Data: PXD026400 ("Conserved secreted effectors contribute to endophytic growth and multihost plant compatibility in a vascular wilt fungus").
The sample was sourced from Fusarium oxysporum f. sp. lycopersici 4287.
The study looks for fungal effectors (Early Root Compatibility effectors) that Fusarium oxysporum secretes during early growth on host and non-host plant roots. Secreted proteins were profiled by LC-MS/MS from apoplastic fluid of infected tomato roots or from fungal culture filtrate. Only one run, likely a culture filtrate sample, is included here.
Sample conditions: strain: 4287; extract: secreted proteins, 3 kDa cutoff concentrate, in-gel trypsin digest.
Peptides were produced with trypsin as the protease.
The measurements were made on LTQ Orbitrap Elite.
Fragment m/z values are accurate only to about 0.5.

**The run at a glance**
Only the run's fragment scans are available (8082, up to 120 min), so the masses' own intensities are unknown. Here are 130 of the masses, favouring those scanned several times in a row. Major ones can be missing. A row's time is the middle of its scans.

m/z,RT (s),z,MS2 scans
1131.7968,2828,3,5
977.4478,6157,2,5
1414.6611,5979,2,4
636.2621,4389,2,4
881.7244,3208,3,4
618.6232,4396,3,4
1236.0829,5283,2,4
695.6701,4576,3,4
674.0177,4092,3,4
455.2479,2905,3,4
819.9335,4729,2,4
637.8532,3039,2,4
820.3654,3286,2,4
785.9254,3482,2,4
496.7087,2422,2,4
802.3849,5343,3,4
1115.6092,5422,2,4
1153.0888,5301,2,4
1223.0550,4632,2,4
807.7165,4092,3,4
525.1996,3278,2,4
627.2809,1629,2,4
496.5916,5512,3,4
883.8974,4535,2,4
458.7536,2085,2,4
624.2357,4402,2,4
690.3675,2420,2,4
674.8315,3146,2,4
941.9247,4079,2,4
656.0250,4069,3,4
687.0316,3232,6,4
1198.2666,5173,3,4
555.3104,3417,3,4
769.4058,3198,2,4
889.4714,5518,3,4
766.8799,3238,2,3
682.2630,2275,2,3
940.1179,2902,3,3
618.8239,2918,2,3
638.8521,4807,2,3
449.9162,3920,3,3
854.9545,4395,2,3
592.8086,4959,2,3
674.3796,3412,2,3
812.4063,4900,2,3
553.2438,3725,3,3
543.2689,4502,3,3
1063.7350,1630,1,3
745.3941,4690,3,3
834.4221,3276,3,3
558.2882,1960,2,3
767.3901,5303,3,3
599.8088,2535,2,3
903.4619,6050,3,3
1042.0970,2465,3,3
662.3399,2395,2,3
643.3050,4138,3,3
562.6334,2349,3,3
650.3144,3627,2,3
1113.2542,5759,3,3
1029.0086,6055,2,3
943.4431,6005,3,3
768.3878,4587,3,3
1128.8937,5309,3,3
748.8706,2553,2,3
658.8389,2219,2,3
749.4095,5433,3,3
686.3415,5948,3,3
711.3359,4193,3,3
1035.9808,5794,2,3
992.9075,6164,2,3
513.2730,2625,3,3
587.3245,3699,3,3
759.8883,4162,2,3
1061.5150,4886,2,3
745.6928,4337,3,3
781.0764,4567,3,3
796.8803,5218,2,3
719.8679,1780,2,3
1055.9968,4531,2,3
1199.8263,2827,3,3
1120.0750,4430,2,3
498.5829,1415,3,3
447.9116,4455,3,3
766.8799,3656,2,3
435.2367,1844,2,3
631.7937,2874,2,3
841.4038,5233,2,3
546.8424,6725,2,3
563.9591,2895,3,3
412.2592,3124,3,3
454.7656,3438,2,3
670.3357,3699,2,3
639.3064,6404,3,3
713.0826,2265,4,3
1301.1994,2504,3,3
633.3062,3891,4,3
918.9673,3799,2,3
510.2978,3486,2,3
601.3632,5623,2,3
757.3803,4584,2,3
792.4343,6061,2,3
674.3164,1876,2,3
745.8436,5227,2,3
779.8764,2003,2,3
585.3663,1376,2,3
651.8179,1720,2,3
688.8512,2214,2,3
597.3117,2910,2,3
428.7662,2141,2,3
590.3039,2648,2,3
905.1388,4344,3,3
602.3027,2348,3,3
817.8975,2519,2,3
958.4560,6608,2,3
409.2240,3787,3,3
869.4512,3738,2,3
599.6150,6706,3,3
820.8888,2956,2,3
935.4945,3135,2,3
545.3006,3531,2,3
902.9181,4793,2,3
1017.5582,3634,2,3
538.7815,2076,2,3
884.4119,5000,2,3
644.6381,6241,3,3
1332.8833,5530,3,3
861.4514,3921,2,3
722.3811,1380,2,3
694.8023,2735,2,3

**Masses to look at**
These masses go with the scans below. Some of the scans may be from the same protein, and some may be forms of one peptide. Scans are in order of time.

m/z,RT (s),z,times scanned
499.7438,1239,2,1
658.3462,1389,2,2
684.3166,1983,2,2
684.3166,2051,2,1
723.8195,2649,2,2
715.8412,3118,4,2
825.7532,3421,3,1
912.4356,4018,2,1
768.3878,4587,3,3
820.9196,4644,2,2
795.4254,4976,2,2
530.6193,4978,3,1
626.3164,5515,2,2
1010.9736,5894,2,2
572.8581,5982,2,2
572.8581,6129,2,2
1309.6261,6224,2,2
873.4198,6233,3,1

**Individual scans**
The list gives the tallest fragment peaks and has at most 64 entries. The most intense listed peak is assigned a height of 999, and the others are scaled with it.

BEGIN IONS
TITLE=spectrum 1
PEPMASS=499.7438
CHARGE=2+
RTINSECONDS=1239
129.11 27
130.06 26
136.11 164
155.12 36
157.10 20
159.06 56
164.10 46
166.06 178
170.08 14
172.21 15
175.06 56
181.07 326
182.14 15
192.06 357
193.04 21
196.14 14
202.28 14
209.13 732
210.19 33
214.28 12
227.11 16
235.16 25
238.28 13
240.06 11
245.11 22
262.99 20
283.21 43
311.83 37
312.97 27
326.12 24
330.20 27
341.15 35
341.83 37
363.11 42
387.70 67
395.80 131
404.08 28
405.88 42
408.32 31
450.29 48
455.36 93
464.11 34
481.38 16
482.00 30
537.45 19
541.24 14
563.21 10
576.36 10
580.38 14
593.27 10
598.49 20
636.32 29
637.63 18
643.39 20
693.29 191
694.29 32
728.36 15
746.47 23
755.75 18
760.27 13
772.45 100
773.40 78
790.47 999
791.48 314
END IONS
Annotation:
* 175.06 = y1
* 450.29 = y4
* 693.29 = y6
* 790.47 = y7
* 395.80 = y7(2+)
* 209.13 = b2
* 245.11 = y2-NH3
* 772.45 = y7-H2O
* 455.36 = y8-H2O(2+)
* 181.07 = a2
* 159.06 = imm W
* 694.29 = y6+i
* 791.48 = y7+i
Possible sequences:
- AHPGWSTSR, high, 99%
From: Uncharacterized protein (FOXG_07675, A0A0J9V1F0)

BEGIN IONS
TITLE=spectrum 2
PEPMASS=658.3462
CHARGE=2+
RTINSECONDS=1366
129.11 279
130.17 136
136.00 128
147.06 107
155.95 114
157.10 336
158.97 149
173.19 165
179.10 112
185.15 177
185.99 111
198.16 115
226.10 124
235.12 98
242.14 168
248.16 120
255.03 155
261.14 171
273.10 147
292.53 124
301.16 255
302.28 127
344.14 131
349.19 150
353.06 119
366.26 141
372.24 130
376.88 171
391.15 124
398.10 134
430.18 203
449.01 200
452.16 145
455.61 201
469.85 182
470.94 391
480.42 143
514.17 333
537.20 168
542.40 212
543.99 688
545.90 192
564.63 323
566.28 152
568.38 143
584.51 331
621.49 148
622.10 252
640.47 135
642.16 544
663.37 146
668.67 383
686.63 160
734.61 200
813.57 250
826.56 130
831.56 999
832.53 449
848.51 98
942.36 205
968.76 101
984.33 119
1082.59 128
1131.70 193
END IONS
Annotation:
* 147.06 = y1
* 248.16 = y2
* 349.19 = y3
* 663.37 = y7
* 734.61 = y8
* 831.56 = y9
* 480.42 = y10(2+)
* 1131.70 = y12
* 185.15 = b2
* 129.11 = y1-H2O
* 813.57 = y9-H2O
* 157.10 = a2
* 832.53 = y9+i
Possible sequences:
- IADGQPAGSAVTTK, high, 99%
From: Uncharacterized protein (FOXG_07675, A0A0J9V1F0)

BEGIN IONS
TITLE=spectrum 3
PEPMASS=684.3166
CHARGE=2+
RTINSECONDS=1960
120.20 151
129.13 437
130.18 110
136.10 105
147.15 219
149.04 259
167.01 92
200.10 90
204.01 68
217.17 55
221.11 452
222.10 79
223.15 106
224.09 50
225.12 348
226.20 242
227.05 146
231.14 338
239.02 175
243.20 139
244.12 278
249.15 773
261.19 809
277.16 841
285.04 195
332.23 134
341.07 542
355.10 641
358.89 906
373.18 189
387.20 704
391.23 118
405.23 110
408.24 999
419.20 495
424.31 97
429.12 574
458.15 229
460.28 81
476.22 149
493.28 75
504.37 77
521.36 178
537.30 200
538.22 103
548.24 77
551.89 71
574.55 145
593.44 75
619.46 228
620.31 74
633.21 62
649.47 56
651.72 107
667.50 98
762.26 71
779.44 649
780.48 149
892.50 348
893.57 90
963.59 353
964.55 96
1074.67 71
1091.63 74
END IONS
Annotation:
* 147.15 = y1
* 332.23 = y3
* 419.20 = y4
* 548.24 = y5
* 619.46 = y6
* 779.44 = y7
* 892.50 = y8
* 963.59 = y9
* 1091.63 = y10
* 277.16 = b2
* 405.23 = b3
* 476.22 = b4
* 129.13 = y1-H2O
* 762.26 = y7-NH3
* 1074.67 = y10-NH3
* 537.30 = y10-H2O(2+)
* 387.20 = b3-H2O
* 249.15 = a2
* 120.20 = imm F
* 620.31 = y6+i
* 780.48 = y7+i
* 893.57 = y8+i
* 964.55 = y9+i
Possible sequences:
- EFQAIC[Carbamidomethyl]AESGQK, high, 99%
From: Class II hydrophobin FOXG_02746 (FOXG_02746, A0A0J9UJP6)

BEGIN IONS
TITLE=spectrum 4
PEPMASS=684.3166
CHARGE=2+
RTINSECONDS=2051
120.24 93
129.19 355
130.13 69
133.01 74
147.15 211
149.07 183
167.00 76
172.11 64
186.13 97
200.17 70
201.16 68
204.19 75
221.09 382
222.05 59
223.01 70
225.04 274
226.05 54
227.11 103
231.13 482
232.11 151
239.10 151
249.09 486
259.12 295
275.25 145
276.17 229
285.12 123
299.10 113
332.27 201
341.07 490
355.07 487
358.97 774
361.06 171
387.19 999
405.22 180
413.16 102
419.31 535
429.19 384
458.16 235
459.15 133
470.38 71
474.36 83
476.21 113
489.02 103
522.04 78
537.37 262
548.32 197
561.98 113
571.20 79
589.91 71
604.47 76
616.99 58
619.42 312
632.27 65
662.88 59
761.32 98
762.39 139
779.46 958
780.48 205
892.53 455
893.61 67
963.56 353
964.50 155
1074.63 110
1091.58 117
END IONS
The same precursor as scan 3, but 2 min later. The peaks in common include scan 3's y3, y4, y5, y6, y7, y8, y9 and y10.
Annotation:
* 147.15 = y1
* 275.25 = y2
* 332.27 = y3
* 419.31 = y4
* 548.32 = y5
* 619.42 = y6
* 779.46 = y7
* 892.53 = y8
* 963.56 = y9
* 1091.58 = y10
* 405.22 = b3
* 476.21 = b4
* 129.19 = y1-H2O
* 761.32 = y7-H2O
* 762.39 = y7-NH3
* 1074.63 = y10-NH3
* 537.37 = y10-H2O(2+)
* 259.12 = b2-H2O
* 387.19 = b3-H2O
* 249.09 = a2
* 120.24 = imm F
* 780.48 = y7+i
* 893.61 = y8+i
* 964.50 = y9+i
Possible sequences:
- EFQAIC[Carbamidomethyl]AESGQK, high, 99%
From: Class II hydrophobin FOXG_02746 (FOXG_02746, A0A0J9UJP6)

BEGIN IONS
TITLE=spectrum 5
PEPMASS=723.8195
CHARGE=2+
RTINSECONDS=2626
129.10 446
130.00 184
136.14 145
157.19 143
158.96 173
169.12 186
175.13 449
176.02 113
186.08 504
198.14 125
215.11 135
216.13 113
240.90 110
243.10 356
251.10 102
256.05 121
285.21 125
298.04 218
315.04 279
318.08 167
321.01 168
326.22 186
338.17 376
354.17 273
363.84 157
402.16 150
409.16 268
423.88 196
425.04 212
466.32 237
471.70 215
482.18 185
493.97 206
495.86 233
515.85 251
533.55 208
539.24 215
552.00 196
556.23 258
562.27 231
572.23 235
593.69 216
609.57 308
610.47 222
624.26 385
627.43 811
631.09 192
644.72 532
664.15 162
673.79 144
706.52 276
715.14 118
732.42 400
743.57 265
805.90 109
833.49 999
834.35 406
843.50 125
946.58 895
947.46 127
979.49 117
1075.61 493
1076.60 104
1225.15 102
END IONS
Annotation:
* 175.13 = y1
* 338.17 = y2
* 409.16 = y3
* 572.23 = y4
* 732.42 = y5
* 833.49 = y6
* 946.58 = y7
* 1075.61 = y8
* 631.09 = y10(2+)
* 157.19 = y1-H2O
* 169.12 = b2-H2O
* 354.17 = b4-H2O
* 158.96 = a2
* 136.14 = imm Y
* 834.35 = y6+i
* 947.46 = y7+i
* 1076.60 = y8+i
Possible sequences:
- EGGQELTC[Carbamidomethyl]YAYR, high, 99%
From: Uncharacterized protein (FOXG_07675, A0A0J9V1F0)

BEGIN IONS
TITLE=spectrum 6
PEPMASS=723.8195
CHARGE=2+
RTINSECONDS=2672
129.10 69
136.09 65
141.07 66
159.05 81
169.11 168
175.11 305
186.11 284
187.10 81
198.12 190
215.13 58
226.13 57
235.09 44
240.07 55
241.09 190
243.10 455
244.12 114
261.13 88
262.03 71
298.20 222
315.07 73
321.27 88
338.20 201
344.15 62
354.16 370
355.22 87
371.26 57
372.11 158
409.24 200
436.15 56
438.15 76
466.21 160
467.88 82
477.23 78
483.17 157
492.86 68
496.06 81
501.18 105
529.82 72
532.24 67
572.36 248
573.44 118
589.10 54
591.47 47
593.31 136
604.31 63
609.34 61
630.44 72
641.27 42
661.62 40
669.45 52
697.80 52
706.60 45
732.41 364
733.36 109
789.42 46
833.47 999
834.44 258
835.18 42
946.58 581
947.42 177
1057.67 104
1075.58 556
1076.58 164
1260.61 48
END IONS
The same precursor as scan 5. Shared peaks include that scan's y1, y2, y3, y4, y5, y6, y7 and y8.
Annotation:
* 175.11 = y1
* 338.20 = y2
* 409.24 = y3
* 572.36 = y4
* 732.41 = y5
* 833.47 = y6
* 946.58 = y7
* 1075.58 = y8
* 1260.61 = y10
* 187.10 = b2
* 244.12 = b3
* 372.11 = b4
* 501.18 = b5
* 321.27 = y2-NH3
* 593.31 = y9-H2O(2+)
* 169.11 = b2-H2O
* 226.13 = b3-H2O
* 354.16 = b4-H2O
* 483.17 = b5-H2O
* 159.05 = a2
* 344.15 = a4
* 136.09 = imm Y
* 573.44 = y4+i
* 733.36 = y5+i
* 834.44 = y6+i
* 947.42 = y7+i
* 1076.58 = y8+i
Possible sequences:
- EGGQELTC[Carbamidomethyl]YAYR, high, 99%
From: Uncharacterized protein (FOXG_07675, A0A0J9V1F0)

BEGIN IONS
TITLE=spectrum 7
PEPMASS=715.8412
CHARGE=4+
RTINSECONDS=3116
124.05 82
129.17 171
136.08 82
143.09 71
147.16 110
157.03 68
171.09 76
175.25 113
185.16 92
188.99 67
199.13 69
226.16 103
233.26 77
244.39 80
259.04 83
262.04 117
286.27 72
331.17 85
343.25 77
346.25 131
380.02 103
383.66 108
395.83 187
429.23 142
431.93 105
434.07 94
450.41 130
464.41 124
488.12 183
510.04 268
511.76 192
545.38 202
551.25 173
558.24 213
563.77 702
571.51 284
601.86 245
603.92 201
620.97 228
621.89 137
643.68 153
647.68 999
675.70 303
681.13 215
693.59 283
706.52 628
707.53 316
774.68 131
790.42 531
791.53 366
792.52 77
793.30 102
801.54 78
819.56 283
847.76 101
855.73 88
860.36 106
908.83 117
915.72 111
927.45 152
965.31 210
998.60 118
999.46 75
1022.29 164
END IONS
Relative to scan 1, this peptide measures about 1861.86 Da heavier. The peaks in common include scan 1's y1, y4, y6, y7 and y7(2+).
Annotation:
* 175.25 = y1
* 450.41 = y4
* 693.59 = y6
* 790.42 = y7
* 395.83 = y7(2+)
* 927.45 = y8
* 464.41 = y8(2+)
* 998.60 = y9
* 563.77 = y10(2+)
* 620.97 = y11(2+)
* 965.31 = y18(2+)
* 908.83 = y25(3+)
* 706.52 = b6
* 819.56 = b7
* 244.39 = y2-H2O
* 346.25 = y3-NH3
* 801.54 = b7-H2O
* 707.53 = b6+i
* 999.46 = y9+i
Possible sequences:
- HPNEDLILADC[Carbamidomethyl]GIGDNKAHPGWSTSR, high, 99%
From: Uncharacterized protein (FOXG_07675, A0A0J9V1F0)

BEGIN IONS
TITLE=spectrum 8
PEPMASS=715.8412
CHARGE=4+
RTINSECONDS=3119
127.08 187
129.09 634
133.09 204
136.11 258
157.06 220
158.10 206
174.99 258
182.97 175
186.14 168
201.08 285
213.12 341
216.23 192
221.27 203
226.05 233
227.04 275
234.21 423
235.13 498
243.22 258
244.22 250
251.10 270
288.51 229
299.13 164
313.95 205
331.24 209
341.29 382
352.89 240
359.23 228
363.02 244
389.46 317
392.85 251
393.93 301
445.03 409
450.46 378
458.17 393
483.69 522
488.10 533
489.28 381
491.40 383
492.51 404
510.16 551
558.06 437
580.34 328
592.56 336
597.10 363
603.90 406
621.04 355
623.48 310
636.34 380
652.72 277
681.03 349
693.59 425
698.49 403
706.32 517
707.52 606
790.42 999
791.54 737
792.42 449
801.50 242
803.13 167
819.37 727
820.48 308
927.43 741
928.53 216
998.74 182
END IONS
Same precursor as scan 7 and at about the same time. Recurring here: scan 7's b6, b7, y7 and y8.
Annotation:
* 636.34 = y5
* 790.42 = y7
* 927.43 = y8
* 235.13 = b2
* 706.32 = b6
* 819.37 = b7
* 157.06 = y1-H2O
* 331.24 = b3-H2O
* 801.50 = b7-H2O
* 174.99 = y1 or b3(2+)
* 820.48 = b7+i
* 928.53 = y8+i
Possible sequences:
- HPNEDLILADC[Carbamidomethyl]GIGDNKAHPGWSTSR, high, 99%
From: Uncharacterized protein (FOXG_07675, A0A0J9V1F0)

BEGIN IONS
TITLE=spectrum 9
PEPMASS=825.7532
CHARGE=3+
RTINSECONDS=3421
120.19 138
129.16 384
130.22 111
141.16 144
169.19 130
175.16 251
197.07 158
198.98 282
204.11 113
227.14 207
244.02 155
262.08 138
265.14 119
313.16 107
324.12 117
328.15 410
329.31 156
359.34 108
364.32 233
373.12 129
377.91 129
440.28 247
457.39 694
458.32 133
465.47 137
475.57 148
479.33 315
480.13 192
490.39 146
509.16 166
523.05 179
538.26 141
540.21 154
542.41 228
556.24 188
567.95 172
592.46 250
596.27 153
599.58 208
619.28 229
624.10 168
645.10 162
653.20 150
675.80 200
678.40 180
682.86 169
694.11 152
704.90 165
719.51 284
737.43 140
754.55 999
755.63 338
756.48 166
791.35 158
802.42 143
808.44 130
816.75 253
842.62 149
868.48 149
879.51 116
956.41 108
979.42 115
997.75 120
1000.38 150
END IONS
Annotation:
* 175.16 = y1
* 457.39 = y4
* 754.55 = y7
* 377.91 = y7(2+)
* 868.48 = y8
* 364.32 = b3
* 479.33 = b4
* 592.46 = b5
* 120.19 = imm F
* 458.32 = y4+i
* 755.63 = y7+i
Possible sequences:
- ILHDIGM[Oxidation]SSTFFNQNPTVPGKR, high, 99%
From: Uncharacterized protein (FOXG_07675, A0A0J9V1F0)

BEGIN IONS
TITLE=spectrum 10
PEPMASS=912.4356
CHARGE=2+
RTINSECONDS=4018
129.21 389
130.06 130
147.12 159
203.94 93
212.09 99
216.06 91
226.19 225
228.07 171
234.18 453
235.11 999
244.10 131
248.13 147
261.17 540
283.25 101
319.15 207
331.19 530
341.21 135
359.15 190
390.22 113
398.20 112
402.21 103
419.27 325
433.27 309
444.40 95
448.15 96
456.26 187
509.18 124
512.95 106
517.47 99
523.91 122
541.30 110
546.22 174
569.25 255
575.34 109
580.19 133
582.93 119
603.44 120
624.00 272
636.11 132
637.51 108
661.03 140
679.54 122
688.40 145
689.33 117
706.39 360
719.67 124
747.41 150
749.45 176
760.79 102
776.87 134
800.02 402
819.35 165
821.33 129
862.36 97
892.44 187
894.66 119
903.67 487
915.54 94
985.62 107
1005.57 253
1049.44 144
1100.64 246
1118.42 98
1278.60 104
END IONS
Annotation:
* 147.12 = y1
* 261.17 = y2
* 433.27 = y4
* 546.22 = y5
* 603.44 = y6
* 821.33 = y8
* 892.44 = y9
* 1005.57 = y10
* 235.11 = b2
* 819.35 = b7
* 1278.60 = b12
* 129.21 = y1-H2O
* 359.15 = y3-NH3
* 331.19 = b3-H2O
* 575.34 = b5-H2O
* 915.54 = b8-NH3
* 985.62 = b9-H2O
* 688.40 = b6-H2O or y7-H2O
* 706.39 = y7 or b6
* 1100.64 = b10-H2O or y11-H2O
* 903.67 = precursor-H2O(2+)
Possible sequences:
- HPNEDLILADCGIGDNK, high, 99%
From: Uncharacterized protein (FOXG_07675, A0A0J9V1F0)

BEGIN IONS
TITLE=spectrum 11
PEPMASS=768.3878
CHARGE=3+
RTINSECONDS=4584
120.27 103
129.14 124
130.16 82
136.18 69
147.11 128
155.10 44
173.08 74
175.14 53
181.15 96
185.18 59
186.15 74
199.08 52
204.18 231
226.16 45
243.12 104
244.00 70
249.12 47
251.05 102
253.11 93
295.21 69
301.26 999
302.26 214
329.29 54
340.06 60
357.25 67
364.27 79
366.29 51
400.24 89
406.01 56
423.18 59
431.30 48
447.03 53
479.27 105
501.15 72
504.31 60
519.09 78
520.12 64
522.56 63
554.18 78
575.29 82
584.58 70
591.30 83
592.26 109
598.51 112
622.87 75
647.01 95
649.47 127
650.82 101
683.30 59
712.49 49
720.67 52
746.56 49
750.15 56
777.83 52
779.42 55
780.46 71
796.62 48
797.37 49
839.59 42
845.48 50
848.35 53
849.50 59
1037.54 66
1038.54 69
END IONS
Against scan 9, this peptide measures about 172.10 Da lighter. Shared peaks include that scan's b3, b4 and b5.
Annotation:
* 147.11 = y1
* 204.18 = y2
* 301.26 = y3
* 400.24 = y4
* 598.51 = y6
* 712.49 = y7
* 364.27 = b3
* 479.27 = b4
* 592.26 = b5
* 649.47 = b6
* 780.46 = b7
* 796.62 = b14(2+)
* 129.14 = y1-H2O
* 186.15 = y2-H2O
* 849.50 = b8-H2O
* 1037.54 = b10-H2O
* 120.27 = imm F
Possible sequences:
- ILHDIGMSSTFFNQNPTVPGK, high, 99%
From: Uncharacterized protein (FOXG_07675, A0A0J9V1F0)

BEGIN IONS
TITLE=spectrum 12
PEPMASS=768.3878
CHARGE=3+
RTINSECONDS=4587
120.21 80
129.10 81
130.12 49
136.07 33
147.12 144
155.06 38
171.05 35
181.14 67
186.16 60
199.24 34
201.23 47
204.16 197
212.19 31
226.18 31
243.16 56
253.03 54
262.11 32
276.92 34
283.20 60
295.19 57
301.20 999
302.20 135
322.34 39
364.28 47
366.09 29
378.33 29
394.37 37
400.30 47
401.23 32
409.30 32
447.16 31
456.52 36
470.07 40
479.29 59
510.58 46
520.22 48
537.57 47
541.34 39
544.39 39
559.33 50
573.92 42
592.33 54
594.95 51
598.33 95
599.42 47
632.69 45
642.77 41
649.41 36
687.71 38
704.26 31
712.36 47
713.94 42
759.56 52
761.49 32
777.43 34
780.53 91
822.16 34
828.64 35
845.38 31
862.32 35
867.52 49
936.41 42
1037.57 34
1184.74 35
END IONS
The same precursor as scan 11 and at about the same time. Recurring here: scan 11's b6, b7, y1, y2, y3, y4, y6 and y7.
Annotation:
* 147.12 = y1
* 204.16 = y2
* 301.20 = y3
* 400.30 = y4
* 598.33 = y6
* 712.36 = y7
* 364.28 = b3
* 479.29 = b4
* 592.33 = b5
* 649.41 = b6
* 780.53 = b7
* 867.52 = b8
* 129.10 = y1-H2O
* 186.16 = y2-H2O
* 283.20 = y3-H2O
* 1037.57 = b10-H2O
* 199.24 = a2
* 120.21 = imm F
* 599.42 = y6+i
Possible sequences:
- ILHDIGMSSTFFNQNPTVPGK, high, 99%
From: Uncharacterized protein (FOXG_07675, A0A0J9V1F0)

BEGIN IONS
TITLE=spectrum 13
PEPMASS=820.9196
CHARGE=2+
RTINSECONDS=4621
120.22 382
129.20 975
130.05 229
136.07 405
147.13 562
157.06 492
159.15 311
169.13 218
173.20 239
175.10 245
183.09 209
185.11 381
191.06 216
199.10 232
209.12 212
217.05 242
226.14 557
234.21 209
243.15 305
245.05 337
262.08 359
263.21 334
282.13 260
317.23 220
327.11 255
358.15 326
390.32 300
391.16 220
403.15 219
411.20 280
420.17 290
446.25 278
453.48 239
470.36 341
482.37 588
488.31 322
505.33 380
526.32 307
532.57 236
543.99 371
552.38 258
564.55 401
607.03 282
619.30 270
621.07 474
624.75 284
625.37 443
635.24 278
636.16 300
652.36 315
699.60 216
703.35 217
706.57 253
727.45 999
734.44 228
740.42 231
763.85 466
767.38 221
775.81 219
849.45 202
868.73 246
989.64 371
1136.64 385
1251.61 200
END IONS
Annotation:
* 147.13 = y1
* 317.23 = y3
* 446.25 = y4
* 727.45 = y7
* 989.64 = y9
* 1136.64 = y10
* 1251.61 = y11
* 262.08 = b2
* 390.32 = b3
* 505.33 = b4
* 652.36 = b5
* 129.20 = y1-H2O
* 245.05 = b2-NH3
* 488.31 = b4-NH3
* 635.24 = b5-NH3
* 234.21 = a2
Possible sequences:
- FNKDFFDPALEAVK, high, 99%
From: Uncharacterized protein (FOXG_07675, A0A0J9V1F0)

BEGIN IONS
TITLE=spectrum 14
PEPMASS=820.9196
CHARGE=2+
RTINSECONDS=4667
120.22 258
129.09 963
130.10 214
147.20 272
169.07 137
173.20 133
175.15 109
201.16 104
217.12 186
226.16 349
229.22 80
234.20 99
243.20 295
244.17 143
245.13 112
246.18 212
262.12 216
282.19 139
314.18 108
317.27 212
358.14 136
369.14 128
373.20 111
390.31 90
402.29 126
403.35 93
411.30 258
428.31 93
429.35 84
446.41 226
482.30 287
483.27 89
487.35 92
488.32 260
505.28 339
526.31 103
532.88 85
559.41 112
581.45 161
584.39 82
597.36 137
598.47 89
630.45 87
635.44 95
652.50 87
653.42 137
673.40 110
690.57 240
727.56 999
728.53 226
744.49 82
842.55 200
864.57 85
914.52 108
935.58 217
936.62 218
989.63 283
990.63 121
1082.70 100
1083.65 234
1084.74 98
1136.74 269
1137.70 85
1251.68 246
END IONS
Same precursor as scan 13. Recurring here: scan 13's b5, y1, y3, y4, y7, y9, y10 and y11.
Annotation:
* 147.20 = y1
* 246.18 = y2
* 317.27 = y3
* 446.41 = y4
* 559.41 = y5
* 630.45 = y6
* 727.56 = y7
* 842.55 = y8
* 989.63 = y9
* 1136.74 = y10
* 1251.68 = y11
* 690.57 = y12(2+)
* 262.12 = b2
* 390.31 = b3
* 505.28 = b4
* 652.50 = b5
* 914.52 = b7
* 1082.70 = b9
* 129.09 = y1-H2O
* 229.22 = y2-NH3
* 428.31 = y4-H2O
* 373.20 = b3-NH3
* 487.35 = b4-H2O
* 488.32 = b4-NH3
* 635.44 = b5-NH3
* 234.20 = a2
* 728.53 = y7+i
* 990.63 = y9+i
* 1137.70 = y10+i
Possible sequences:
- FNKDFFDPALEAVK, high, 99%
From: Uncharacterized protein (FOXG_07675, A0A0J9V1F0)

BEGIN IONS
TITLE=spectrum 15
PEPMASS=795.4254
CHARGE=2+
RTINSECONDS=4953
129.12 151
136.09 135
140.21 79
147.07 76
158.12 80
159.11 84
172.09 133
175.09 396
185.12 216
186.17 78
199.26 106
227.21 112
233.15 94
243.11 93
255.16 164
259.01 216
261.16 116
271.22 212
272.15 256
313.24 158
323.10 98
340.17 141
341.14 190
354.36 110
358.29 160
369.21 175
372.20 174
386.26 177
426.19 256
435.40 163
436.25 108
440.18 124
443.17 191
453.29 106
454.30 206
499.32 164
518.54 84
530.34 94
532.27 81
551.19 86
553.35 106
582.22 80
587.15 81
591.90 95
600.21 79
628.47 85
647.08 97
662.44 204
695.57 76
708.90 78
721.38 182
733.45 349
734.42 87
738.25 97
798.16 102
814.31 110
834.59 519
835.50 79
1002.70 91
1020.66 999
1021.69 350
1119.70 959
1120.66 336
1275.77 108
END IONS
Annotation:
* 175.09 = y1
* 272.15 = y2
* 386.26 = y3
* 499.32 = y4
* 662.44 = y5
* 733.45 = y6
* 834.59 = y7
* 1020.66 = y8
* 1119.70 = y9
* 1275.77 = y11
* 695.57 = y12(2+)
* 372.20 = b4
* 158.12 = y1-NH3
* 255.16 = y2-NH3
* 369.21 = y3-NH3
* 453.29 = b5-H2O
* 454.30 = b5-NH3
* 553.35 = b6-NH3
* 136.09 = imm Y
* 159.11 = imm W
* 734.42 = y6+i
* 835.50 = y7+i
* 1021.69 = y8+i
* 1120.66 = y9+i
Possible sequences:
- LSNGVVWTAYINPR, high, 99%
From: Uncharacterized protein (FOXG_07675, A0A0J9V1F0)

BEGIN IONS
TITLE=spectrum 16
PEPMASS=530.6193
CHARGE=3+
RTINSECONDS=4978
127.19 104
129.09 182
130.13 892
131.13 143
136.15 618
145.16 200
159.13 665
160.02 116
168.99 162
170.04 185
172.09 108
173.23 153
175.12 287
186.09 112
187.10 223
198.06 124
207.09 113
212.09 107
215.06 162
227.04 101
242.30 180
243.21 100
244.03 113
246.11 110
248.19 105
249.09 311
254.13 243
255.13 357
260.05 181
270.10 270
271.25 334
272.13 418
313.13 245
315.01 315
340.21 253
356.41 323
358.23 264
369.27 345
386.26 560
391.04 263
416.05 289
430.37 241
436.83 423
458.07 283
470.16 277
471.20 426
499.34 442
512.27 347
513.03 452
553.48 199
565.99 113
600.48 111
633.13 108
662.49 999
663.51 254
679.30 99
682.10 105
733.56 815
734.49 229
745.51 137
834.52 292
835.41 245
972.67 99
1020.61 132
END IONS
The same neutral mass as scan 15, in a different charge state and at about the same time. The peaks in common include that scan's y1, y2, y3, y4, y5, y6, y7 and y8.
Annotation:
* 175.12 = y1
* 272.13 = y2
* 386.26 = y3
* 499.34 = y4
* 662.49 = y5
* 733.56 = y6
* 834.52 = y7
* 1020.61 = y8
* 315.01 = b3
* 471.20 = b5
* 254.13 = y2-H2O
* 173.23 = a2
* 136.15 = imm Y
* 159.13 = imm W
* 663.51 = y5+i
* 734.49 = y6+i
Possible sequences:
- LSNGVVWTAYINPR, high, 99%
From: Uncharacterized protein (FOXG_07675, A0A0J9V1F0)

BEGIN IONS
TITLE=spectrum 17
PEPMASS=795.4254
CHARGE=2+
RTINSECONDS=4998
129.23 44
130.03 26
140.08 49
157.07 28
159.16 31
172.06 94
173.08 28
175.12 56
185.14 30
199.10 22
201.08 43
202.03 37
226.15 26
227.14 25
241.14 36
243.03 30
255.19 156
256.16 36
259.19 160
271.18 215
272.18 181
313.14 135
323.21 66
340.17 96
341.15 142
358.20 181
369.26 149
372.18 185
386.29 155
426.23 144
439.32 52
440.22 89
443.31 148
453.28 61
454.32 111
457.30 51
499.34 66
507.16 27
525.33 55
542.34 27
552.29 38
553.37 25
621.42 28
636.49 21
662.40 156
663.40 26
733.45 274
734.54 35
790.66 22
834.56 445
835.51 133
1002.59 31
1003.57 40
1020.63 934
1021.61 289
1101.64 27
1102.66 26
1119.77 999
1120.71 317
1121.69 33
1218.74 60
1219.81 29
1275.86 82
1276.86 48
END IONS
Same precursor as scan 15. Shared peaks include scan 15's y3, y4, y5, y6, y7, y8, y9 and y11.
Annotation:
* 175.12 = y1
* 386.29 = y3
* 499.34 = y4
* 662.40 = y5
* 733.45 = y6
* 834.56 = y7
* 1020.63 = y8
* 1119.77 = y9
* 1218.74 = y10
* 1275.86 = y11
* 201.08 = b2
* 372.18 = b4
* 255.19 = y2-NH3
* 369.26 = y3-NH3
* 1002.59 = y8-H2O
* 1003.57 = y8-NH3
* 1101.64 = y9-H2O
* 453.28 = b5-H2O
* 454.32 = b5-NH3
* 552.29 = b6-H2O
* 443.31 = a5
* 542.34 = a6
* 159.16 = imm W
* 663.40 = y5+i
* 734.54 = y6+i
* 835.51 = y7+i
* 1021.61 = y8+i
* 1120.71 = y9+i
* 1219.81 = y10+i
* 1276.86 = y11+i
Possible sequences:
- LSNGVVWTAYINPR, high, 99%
From: Uncharacterized protein (FOXG_07675, A0A0J9V1F0)

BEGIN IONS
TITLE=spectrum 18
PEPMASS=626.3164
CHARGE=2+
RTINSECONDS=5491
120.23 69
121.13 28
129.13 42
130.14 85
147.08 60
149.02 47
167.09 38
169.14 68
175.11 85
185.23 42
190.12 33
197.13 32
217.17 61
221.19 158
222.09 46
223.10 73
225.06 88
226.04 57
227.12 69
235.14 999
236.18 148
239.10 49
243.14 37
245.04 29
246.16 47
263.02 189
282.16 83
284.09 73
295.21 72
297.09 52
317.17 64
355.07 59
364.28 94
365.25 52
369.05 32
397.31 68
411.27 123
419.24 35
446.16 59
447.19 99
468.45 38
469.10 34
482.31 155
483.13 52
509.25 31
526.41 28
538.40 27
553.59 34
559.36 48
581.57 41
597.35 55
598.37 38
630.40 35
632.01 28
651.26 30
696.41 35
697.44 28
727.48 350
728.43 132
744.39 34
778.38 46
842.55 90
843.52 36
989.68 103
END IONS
Compared with scan 13, this peptide measures about 389.21 Da lighter. Recurring here: scan 13's y1, y3, y4, y7 and y9. Moved by the same mass: that scan's b5 to 263.02 (b2 here).
Annotation:
* 147.08 = y1
* 246.16 = y2
* 317.17 = y3
* 446.16 = y4
* 559.36 = y5
* 630.40 = y6
* 727.48 = y7
* 364.28 = y7(2+)
* 842.55 = y8
* 989.68 = y9
* 263.02 = b2
* 129.13 = y1-H2O
* 130.14 = y1-NH3
* 245.04 = b2-H2O
* 235.14 = a2
* 120.23 = imm F
* 728.43 = y7+i
* 843.52 = y8+i
Possible sequences:
- DFFDPALEAVK, high, 99%
From: Uncharacterized protein (FOXG_07675, A0A0J9V1F0)

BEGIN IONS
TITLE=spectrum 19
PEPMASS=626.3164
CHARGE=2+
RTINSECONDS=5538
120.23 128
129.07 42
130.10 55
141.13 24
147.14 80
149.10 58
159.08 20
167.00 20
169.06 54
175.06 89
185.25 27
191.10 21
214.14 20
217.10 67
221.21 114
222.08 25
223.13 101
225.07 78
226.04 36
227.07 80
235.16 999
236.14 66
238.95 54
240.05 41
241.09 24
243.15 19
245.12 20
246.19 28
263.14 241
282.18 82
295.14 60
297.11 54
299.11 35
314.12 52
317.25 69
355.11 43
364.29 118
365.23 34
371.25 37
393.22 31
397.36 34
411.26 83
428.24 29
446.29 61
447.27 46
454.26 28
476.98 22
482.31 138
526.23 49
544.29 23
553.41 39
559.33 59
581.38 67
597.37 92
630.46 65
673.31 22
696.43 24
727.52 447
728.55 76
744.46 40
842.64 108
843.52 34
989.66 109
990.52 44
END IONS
Same precursor as scan 18. The peaks in common include scan 18's y3, y4, y5, y6, y7, y7(2+), y8 and y9.
Annotation:
* 147.14 = y1
* 246.19 = y2
* 317.25 = y3
* 446.29 = y4
* 559.33 = y5
* 630.46 = y6
* 727.52 = y7
* 364.29 = y7(2+)
* 842.64 = y8
* 989.66 = y9
* 263.14 = b2
* 130.10 = y1-NH3
* 428.24 = y4-H2O
* 245.12 = b2-H2O
* 235.16 = a2
* 120.23 = imm F
* 728.55 = y7+i
* 843.52 = y8+i
* 990.52 = y9+i
Possible sequences:
- DFFDPALEAVK, high, 99%
From: Uncharacterized protein (FOXG_07675, A0A0J9V1F0)

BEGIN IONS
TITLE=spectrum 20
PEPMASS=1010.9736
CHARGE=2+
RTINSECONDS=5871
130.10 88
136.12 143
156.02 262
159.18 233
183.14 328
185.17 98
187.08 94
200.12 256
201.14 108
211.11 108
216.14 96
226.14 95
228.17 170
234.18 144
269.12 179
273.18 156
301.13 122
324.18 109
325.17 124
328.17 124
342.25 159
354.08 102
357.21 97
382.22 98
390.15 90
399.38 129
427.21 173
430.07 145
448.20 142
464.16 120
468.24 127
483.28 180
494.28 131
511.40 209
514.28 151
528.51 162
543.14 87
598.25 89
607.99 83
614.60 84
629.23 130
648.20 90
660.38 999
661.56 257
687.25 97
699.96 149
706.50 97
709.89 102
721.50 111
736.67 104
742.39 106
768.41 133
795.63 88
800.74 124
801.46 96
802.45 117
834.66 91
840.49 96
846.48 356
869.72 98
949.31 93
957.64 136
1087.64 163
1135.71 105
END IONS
Annotation:
* 234.18 = y2
* 448.20 = y4
* 660.38 = y6
* 846.48 = y7
* 1087.64 = y9
* 840.49 = y13(2+)
* 228.17 = b2
* 342.25 = b3
* 130.10 = y1-NH3
* 211.11 = b2-NH3
* 324.18 = b3-H2O
* 325.17 = b3-NH3
* 801.46 = b6-H2O
* 802.45 = b6-NH3
* 200.12 = a2
* 136.12 = imm Y
* 159.18 = imm W
* 661.56 = y6+i
Possible sequences:
- QVNWYQDIQWPDDVSK, high, 99%
From: Uncharacterized protein (FOXG_07675, A0A0J9V1F0)

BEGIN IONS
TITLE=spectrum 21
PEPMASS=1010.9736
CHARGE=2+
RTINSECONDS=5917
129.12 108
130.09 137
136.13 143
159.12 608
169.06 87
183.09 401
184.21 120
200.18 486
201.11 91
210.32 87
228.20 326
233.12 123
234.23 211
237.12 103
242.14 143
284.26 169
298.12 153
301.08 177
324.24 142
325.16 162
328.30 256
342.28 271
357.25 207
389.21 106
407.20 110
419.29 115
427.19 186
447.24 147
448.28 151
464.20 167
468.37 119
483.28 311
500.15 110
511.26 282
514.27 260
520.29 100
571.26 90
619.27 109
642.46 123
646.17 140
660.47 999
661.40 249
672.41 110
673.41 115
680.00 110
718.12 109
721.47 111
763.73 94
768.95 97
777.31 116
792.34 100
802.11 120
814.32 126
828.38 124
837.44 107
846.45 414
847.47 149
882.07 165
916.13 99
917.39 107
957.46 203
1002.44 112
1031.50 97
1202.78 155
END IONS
Same precursor as scan 20. The peaks in common include that scan's b2, b3, y2, y4, y6 and y7.
Annotation:
* 234.23 = y2
* 448.28 = y4
* 660.47 = y6
* 846.45 = y7
* 1202.78 = y10
* 228.20 = b2
* 342.28 = b3
* 129.12 = y1-H2O
* 957.46 = y8-NH3
* 324.24 = b3-H2O
* 325.16 = b3-NH3
* 511.26 = b4-NH3
* 673.41 = b5-H2O
* 917.39 = b7-NH3
* 200.18 = a2
* 136.13 = imm Y
* 159.12 = imm W
* 661.40 = y6+i
* 847.47 = y7+i
Possible sequences:
- QVNWYQDIQWPDDVSK, fairly high, 90%
From: Uncharacterized protein (FOXG_07675, A0A0J9V1F0)

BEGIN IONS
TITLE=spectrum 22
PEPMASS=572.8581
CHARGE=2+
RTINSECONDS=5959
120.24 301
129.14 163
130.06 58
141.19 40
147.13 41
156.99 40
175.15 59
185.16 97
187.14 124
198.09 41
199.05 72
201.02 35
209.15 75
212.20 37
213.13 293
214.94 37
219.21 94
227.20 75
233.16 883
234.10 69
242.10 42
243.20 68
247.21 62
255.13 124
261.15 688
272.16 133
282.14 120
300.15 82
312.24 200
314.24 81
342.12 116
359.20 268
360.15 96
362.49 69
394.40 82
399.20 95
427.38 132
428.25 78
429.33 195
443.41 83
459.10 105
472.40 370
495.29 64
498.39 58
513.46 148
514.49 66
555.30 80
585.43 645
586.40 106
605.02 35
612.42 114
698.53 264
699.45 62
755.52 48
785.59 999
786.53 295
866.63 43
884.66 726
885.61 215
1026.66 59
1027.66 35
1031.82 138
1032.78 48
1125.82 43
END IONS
Annotation:
* 175.15 = y1
* 272.16 = y2
* 359.20 = y3
* 472.40 = y4
* 585.43 = y5
* 698.53 = y6
* 785.59 = y7
* 884.66 = y8
* 1031.82 = y9
* 261.15 = b2
* 255.13 = y2-NH3
* 866.63 = y8-H2O
* 243.20 = b2-H2O
* 429.33 = b4-H2O
* 233.16 = a2
* 120.24 = imm F
* 586.40 = y5+i
* 699.45 = y6+i
* 885.61 = y8+i
* 1032.78 = y9+i
Possible sequences:
- LFVSILLSPR, high, 99%
From: Uncharacterized protein (FOXG_07675, A0A0J9V1F0)

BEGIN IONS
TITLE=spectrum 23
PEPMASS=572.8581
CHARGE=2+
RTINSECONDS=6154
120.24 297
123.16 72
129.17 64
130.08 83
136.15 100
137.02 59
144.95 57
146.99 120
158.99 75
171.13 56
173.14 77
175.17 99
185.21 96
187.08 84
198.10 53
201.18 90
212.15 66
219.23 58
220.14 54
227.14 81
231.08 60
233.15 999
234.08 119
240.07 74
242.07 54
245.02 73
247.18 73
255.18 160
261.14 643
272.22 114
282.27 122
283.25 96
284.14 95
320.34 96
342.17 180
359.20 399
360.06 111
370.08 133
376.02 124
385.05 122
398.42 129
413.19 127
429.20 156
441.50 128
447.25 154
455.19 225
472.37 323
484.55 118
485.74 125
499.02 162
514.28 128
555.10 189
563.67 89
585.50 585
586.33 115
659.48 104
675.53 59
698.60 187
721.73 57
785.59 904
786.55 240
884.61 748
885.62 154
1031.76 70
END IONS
Same precursor as scan 22, but 3 min later. Shared peaks include scan 22's y2, y3, y4, y5, y6, y7, y8 and y9.
Annotation:
* 175.17 = y1
* 272.22 = y2
* 359.20 = y3
* 472.37 = y4
* 585.50 = y5
* 698.60 = y6
* 785.59 = y7
* 884.61 = y8
* 1031.76 = y9
* 261.14 = b2
* 447.25 = b4
* 255.18 = y2-NH3
* 429.20 = b4-H2O
* 233.15 = a2
* 342.17 = b3-H2O or y3-NH3
* 120.24 = imm F
* 360.06 = y3+i
* 586.33 = y5+i
* 885.62 = y8+i
Possible sequences:
- LFVSILLSPR, high, 99%
From: Uncharacterized protein (FOXG_07675, A0A0J9V1F0)

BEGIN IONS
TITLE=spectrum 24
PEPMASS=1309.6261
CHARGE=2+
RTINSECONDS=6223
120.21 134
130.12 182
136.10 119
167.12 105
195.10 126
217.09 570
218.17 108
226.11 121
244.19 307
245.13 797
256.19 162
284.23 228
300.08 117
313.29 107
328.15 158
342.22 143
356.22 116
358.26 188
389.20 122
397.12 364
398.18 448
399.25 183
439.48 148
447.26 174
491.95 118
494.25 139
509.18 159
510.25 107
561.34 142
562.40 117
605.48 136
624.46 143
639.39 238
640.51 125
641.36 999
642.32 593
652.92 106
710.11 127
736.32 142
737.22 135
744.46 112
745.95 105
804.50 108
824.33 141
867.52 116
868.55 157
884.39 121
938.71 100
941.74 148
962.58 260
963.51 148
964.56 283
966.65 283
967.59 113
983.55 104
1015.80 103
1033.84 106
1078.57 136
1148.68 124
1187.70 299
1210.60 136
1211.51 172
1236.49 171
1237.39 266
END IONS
Annotation:
* 244.19 = y2
* 358.26 = y3
* 804.50 = y6
* 962.58 = y8
* 1148.68 = y10
* 868.55 = y15(2+)
* 1187.70 = y21(2+)
* 245.13 = b2
* 342.22 = b3
* 1210.60 = b11
* 130.12 = y1-NH3
* 226.11 = y2-H2O
* 736.32 = b7-H2O
* 964.56 = b9-H2O
* 217.09 = a2
* 641.36 = y5 or b6
* 136.10 = imm Y
* 963.51 = y8+i
Possible sequences:
- FPPPSDLEVEVPYADGTYPWNPK, high, 99%
From: Uncharacterized protein (FOXG_07675, A0A0J9V1F0)

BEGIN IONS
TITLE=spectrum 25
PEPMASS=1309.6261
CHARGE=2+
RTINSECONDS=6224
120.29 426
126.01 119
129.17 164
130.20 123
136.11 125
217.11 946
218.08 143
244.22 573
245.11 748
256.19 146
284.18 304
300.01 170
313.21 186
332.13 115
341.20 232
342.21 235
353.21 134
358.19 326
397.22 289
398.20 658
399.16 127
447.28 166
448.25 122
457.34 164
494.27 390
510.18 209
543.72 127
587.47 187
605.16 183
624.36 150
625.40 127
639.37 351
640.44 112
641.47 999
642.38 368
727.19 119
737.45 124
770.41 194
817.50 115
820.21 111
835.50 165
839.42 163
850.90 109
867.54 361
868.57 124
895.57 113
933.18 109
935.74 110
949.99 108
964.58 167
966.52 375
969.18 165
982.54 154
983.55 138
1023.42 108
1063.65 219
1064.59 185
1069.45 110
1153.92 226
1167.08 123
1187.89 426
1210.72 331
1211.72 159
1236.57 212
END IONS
The same precursor as scan 24 and at about the same time. Shared peaks include that scan's b2, b3, b11, y2, y3 and y21(2+).
Annotation:
* 244.22 = y2
* 358.19 = y3
* 933.18 = y16(2+)
* 1187.89 = y21(2+)
* 245.11 = b2
* 342.21 = b3
* 982.54 = b9
* 1210.72 = b11
* 129.17 = y1-H2O
* 341.20 = y3-NH3
* 964.58 = b9-H2O
* 217.11 = a2
* 641.47 = y5 or b6
* 136.11 = imm Y
* 1211.72 = b11+i
Possible sequences:
- FPPPSDLEVEVPYADGTYPWNPK, fairly high, 90%
From: Uncharacterized protein (FOXG_07675, A0A0J9V1F0)

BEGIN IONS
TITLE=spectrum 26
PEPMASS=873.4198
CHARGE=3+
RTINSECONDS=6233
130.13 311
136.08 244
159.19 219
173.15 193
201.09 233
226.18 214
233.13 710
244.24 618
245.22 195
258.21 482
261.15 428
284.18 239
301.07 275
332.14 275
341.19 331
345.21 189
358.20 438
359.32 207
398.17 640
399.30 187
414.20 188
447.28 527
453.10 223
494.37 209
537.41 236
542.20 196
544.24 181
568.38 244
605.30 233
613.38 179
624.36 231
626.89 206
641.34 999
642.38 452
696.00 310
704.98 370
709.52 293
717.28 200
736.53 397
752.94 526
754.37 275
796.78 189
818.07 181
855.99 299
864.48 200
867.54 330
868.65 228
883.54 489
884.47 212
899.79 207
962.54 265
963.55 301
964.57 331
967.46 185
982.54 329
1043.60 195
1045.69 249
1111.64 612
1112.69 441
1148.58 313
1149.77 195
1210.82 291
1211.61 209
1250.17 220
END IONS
Same neutral mass as scan 24, at another charge and at about the same time. Recurring here: scan 24's y2, y3, y8 and y10.
Annotation:
* 244.24 = y2
* 358.20 = y3
* 544.24 = y4
* 962.54 = y8
* 1148.58 = y10
* 704.98 = y12(2+)
* 883.54 = b8
* 982.54 = b9
* 1111.64 = b10
* 130.13 = y1-NH3
* 226.18 = y2-H2O
* 341.19 = y3-NH3
* 624.36 = y5-NH3
* 964.57 = b9-H2O
* 613.38 = a6
* 641.34 = y5 or b6
* 754.37 = b7 or y13(2+)
* 867.54 = precursor-H2O(3+)
* 136.08 = imm Y
* 159.19 = imm W
* 884.47 = b8+i
* 1112.69 = b10+i
* 1149.77 = y10+i
Possible sequences:
- FPPPSDLEVEVPYADGTYPWNPK, high, 99%
From: Uncharacterized protein (FOXG_07675, A0A0J9V1F0)

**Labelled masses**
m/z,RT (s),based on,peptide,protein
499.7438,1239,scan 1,AHPGWSTSR,Uncharacterized protein (A0A0J9V1F0)
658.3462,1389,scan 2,IADGQPAGSAVTTK,Uncharacterized protein (A0A0J9V1F0)
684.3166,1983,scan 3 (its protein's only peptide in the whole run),EFQAIC[Carbamidomethyl]AESGQK,FOXG_02746 (rests on one peptide)
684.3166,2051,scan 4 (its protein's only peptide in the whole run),EFQAIC[Carbamidomethyl]AESGQK,FOXG_02746 (rests on one peptide)
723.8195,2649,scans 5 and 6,EGGQELTC[Carbamidomethyl]YAYR,Uncharacterized protein (A0A0J9V1F0)
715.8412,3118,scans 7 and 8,HPNEDLILADC[Carbamidomethyl]GIGDNKAHPGWSTSR,Uncharacterized protein (A0A0J9V1F0)
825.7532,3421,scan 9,ILHDIGM[Oxidation]SSTFFNQNPTVPGKR,Uncharacterized protein (A0A0J9V1F0)
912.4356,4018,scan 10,HPNEDLILADCGIGDNK,Uncharacterized protein (A0A0J9V1F0)
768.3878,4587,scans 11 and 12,ILHDIGMSSTFFNQNPTVPGK,Uncharacterized protein (A0A0J9V1F0)
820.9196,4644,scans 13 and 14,FNKDFFDPALEAVK,Uncharacterized protein (A0A0J9V1F0)
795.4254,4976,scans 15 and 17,LSNGVVWTAYINPR,Uncharacterized protein (A0A0J9V1F0)
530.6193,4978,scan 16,LSNGVVWTAYINPR,Uncharacterized protein (A0A0J9V1F0)
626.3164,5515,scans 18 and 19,DFFDPALEAVK,Uncharacterized protein (A0A0J9V1F0)
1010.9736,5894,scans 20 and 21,QVNWYQDIQWPDDVSK,Uncharacterized protein (A0A0J9V1F0)
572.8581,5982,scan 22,LFVSILLSPR,Uncharacterized protein (A0A0J9V1F0)
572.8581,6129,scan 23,LFVSILLSPR,Uncharacterized protein (A0A0J9V1F0)
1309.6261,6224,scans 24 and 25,FPPPSDLEVEVPYADGTYPWNPK,Uncharacterized protein (A0A0J9V1F0)
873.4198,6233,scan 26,FPPPSDLEVEVPYADGTYPWNPK,Uncharacterized protein (A0A0J9V1F0)

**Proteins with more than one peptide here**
- Scans 1, 2, 5, 6, 7, 8, 9, 10, 11, 12, 13, 14, 15, 16, 17, 18, 19, 20, 21, 22, 23, 24, 25 and 26: 13 peptides of Uncharacterized protein (FOXG_07675, A0A0J9V1F0). These scans cover residues 126-190, 196-235, 317-326, 384-405 and 457-470 of its 492 residues.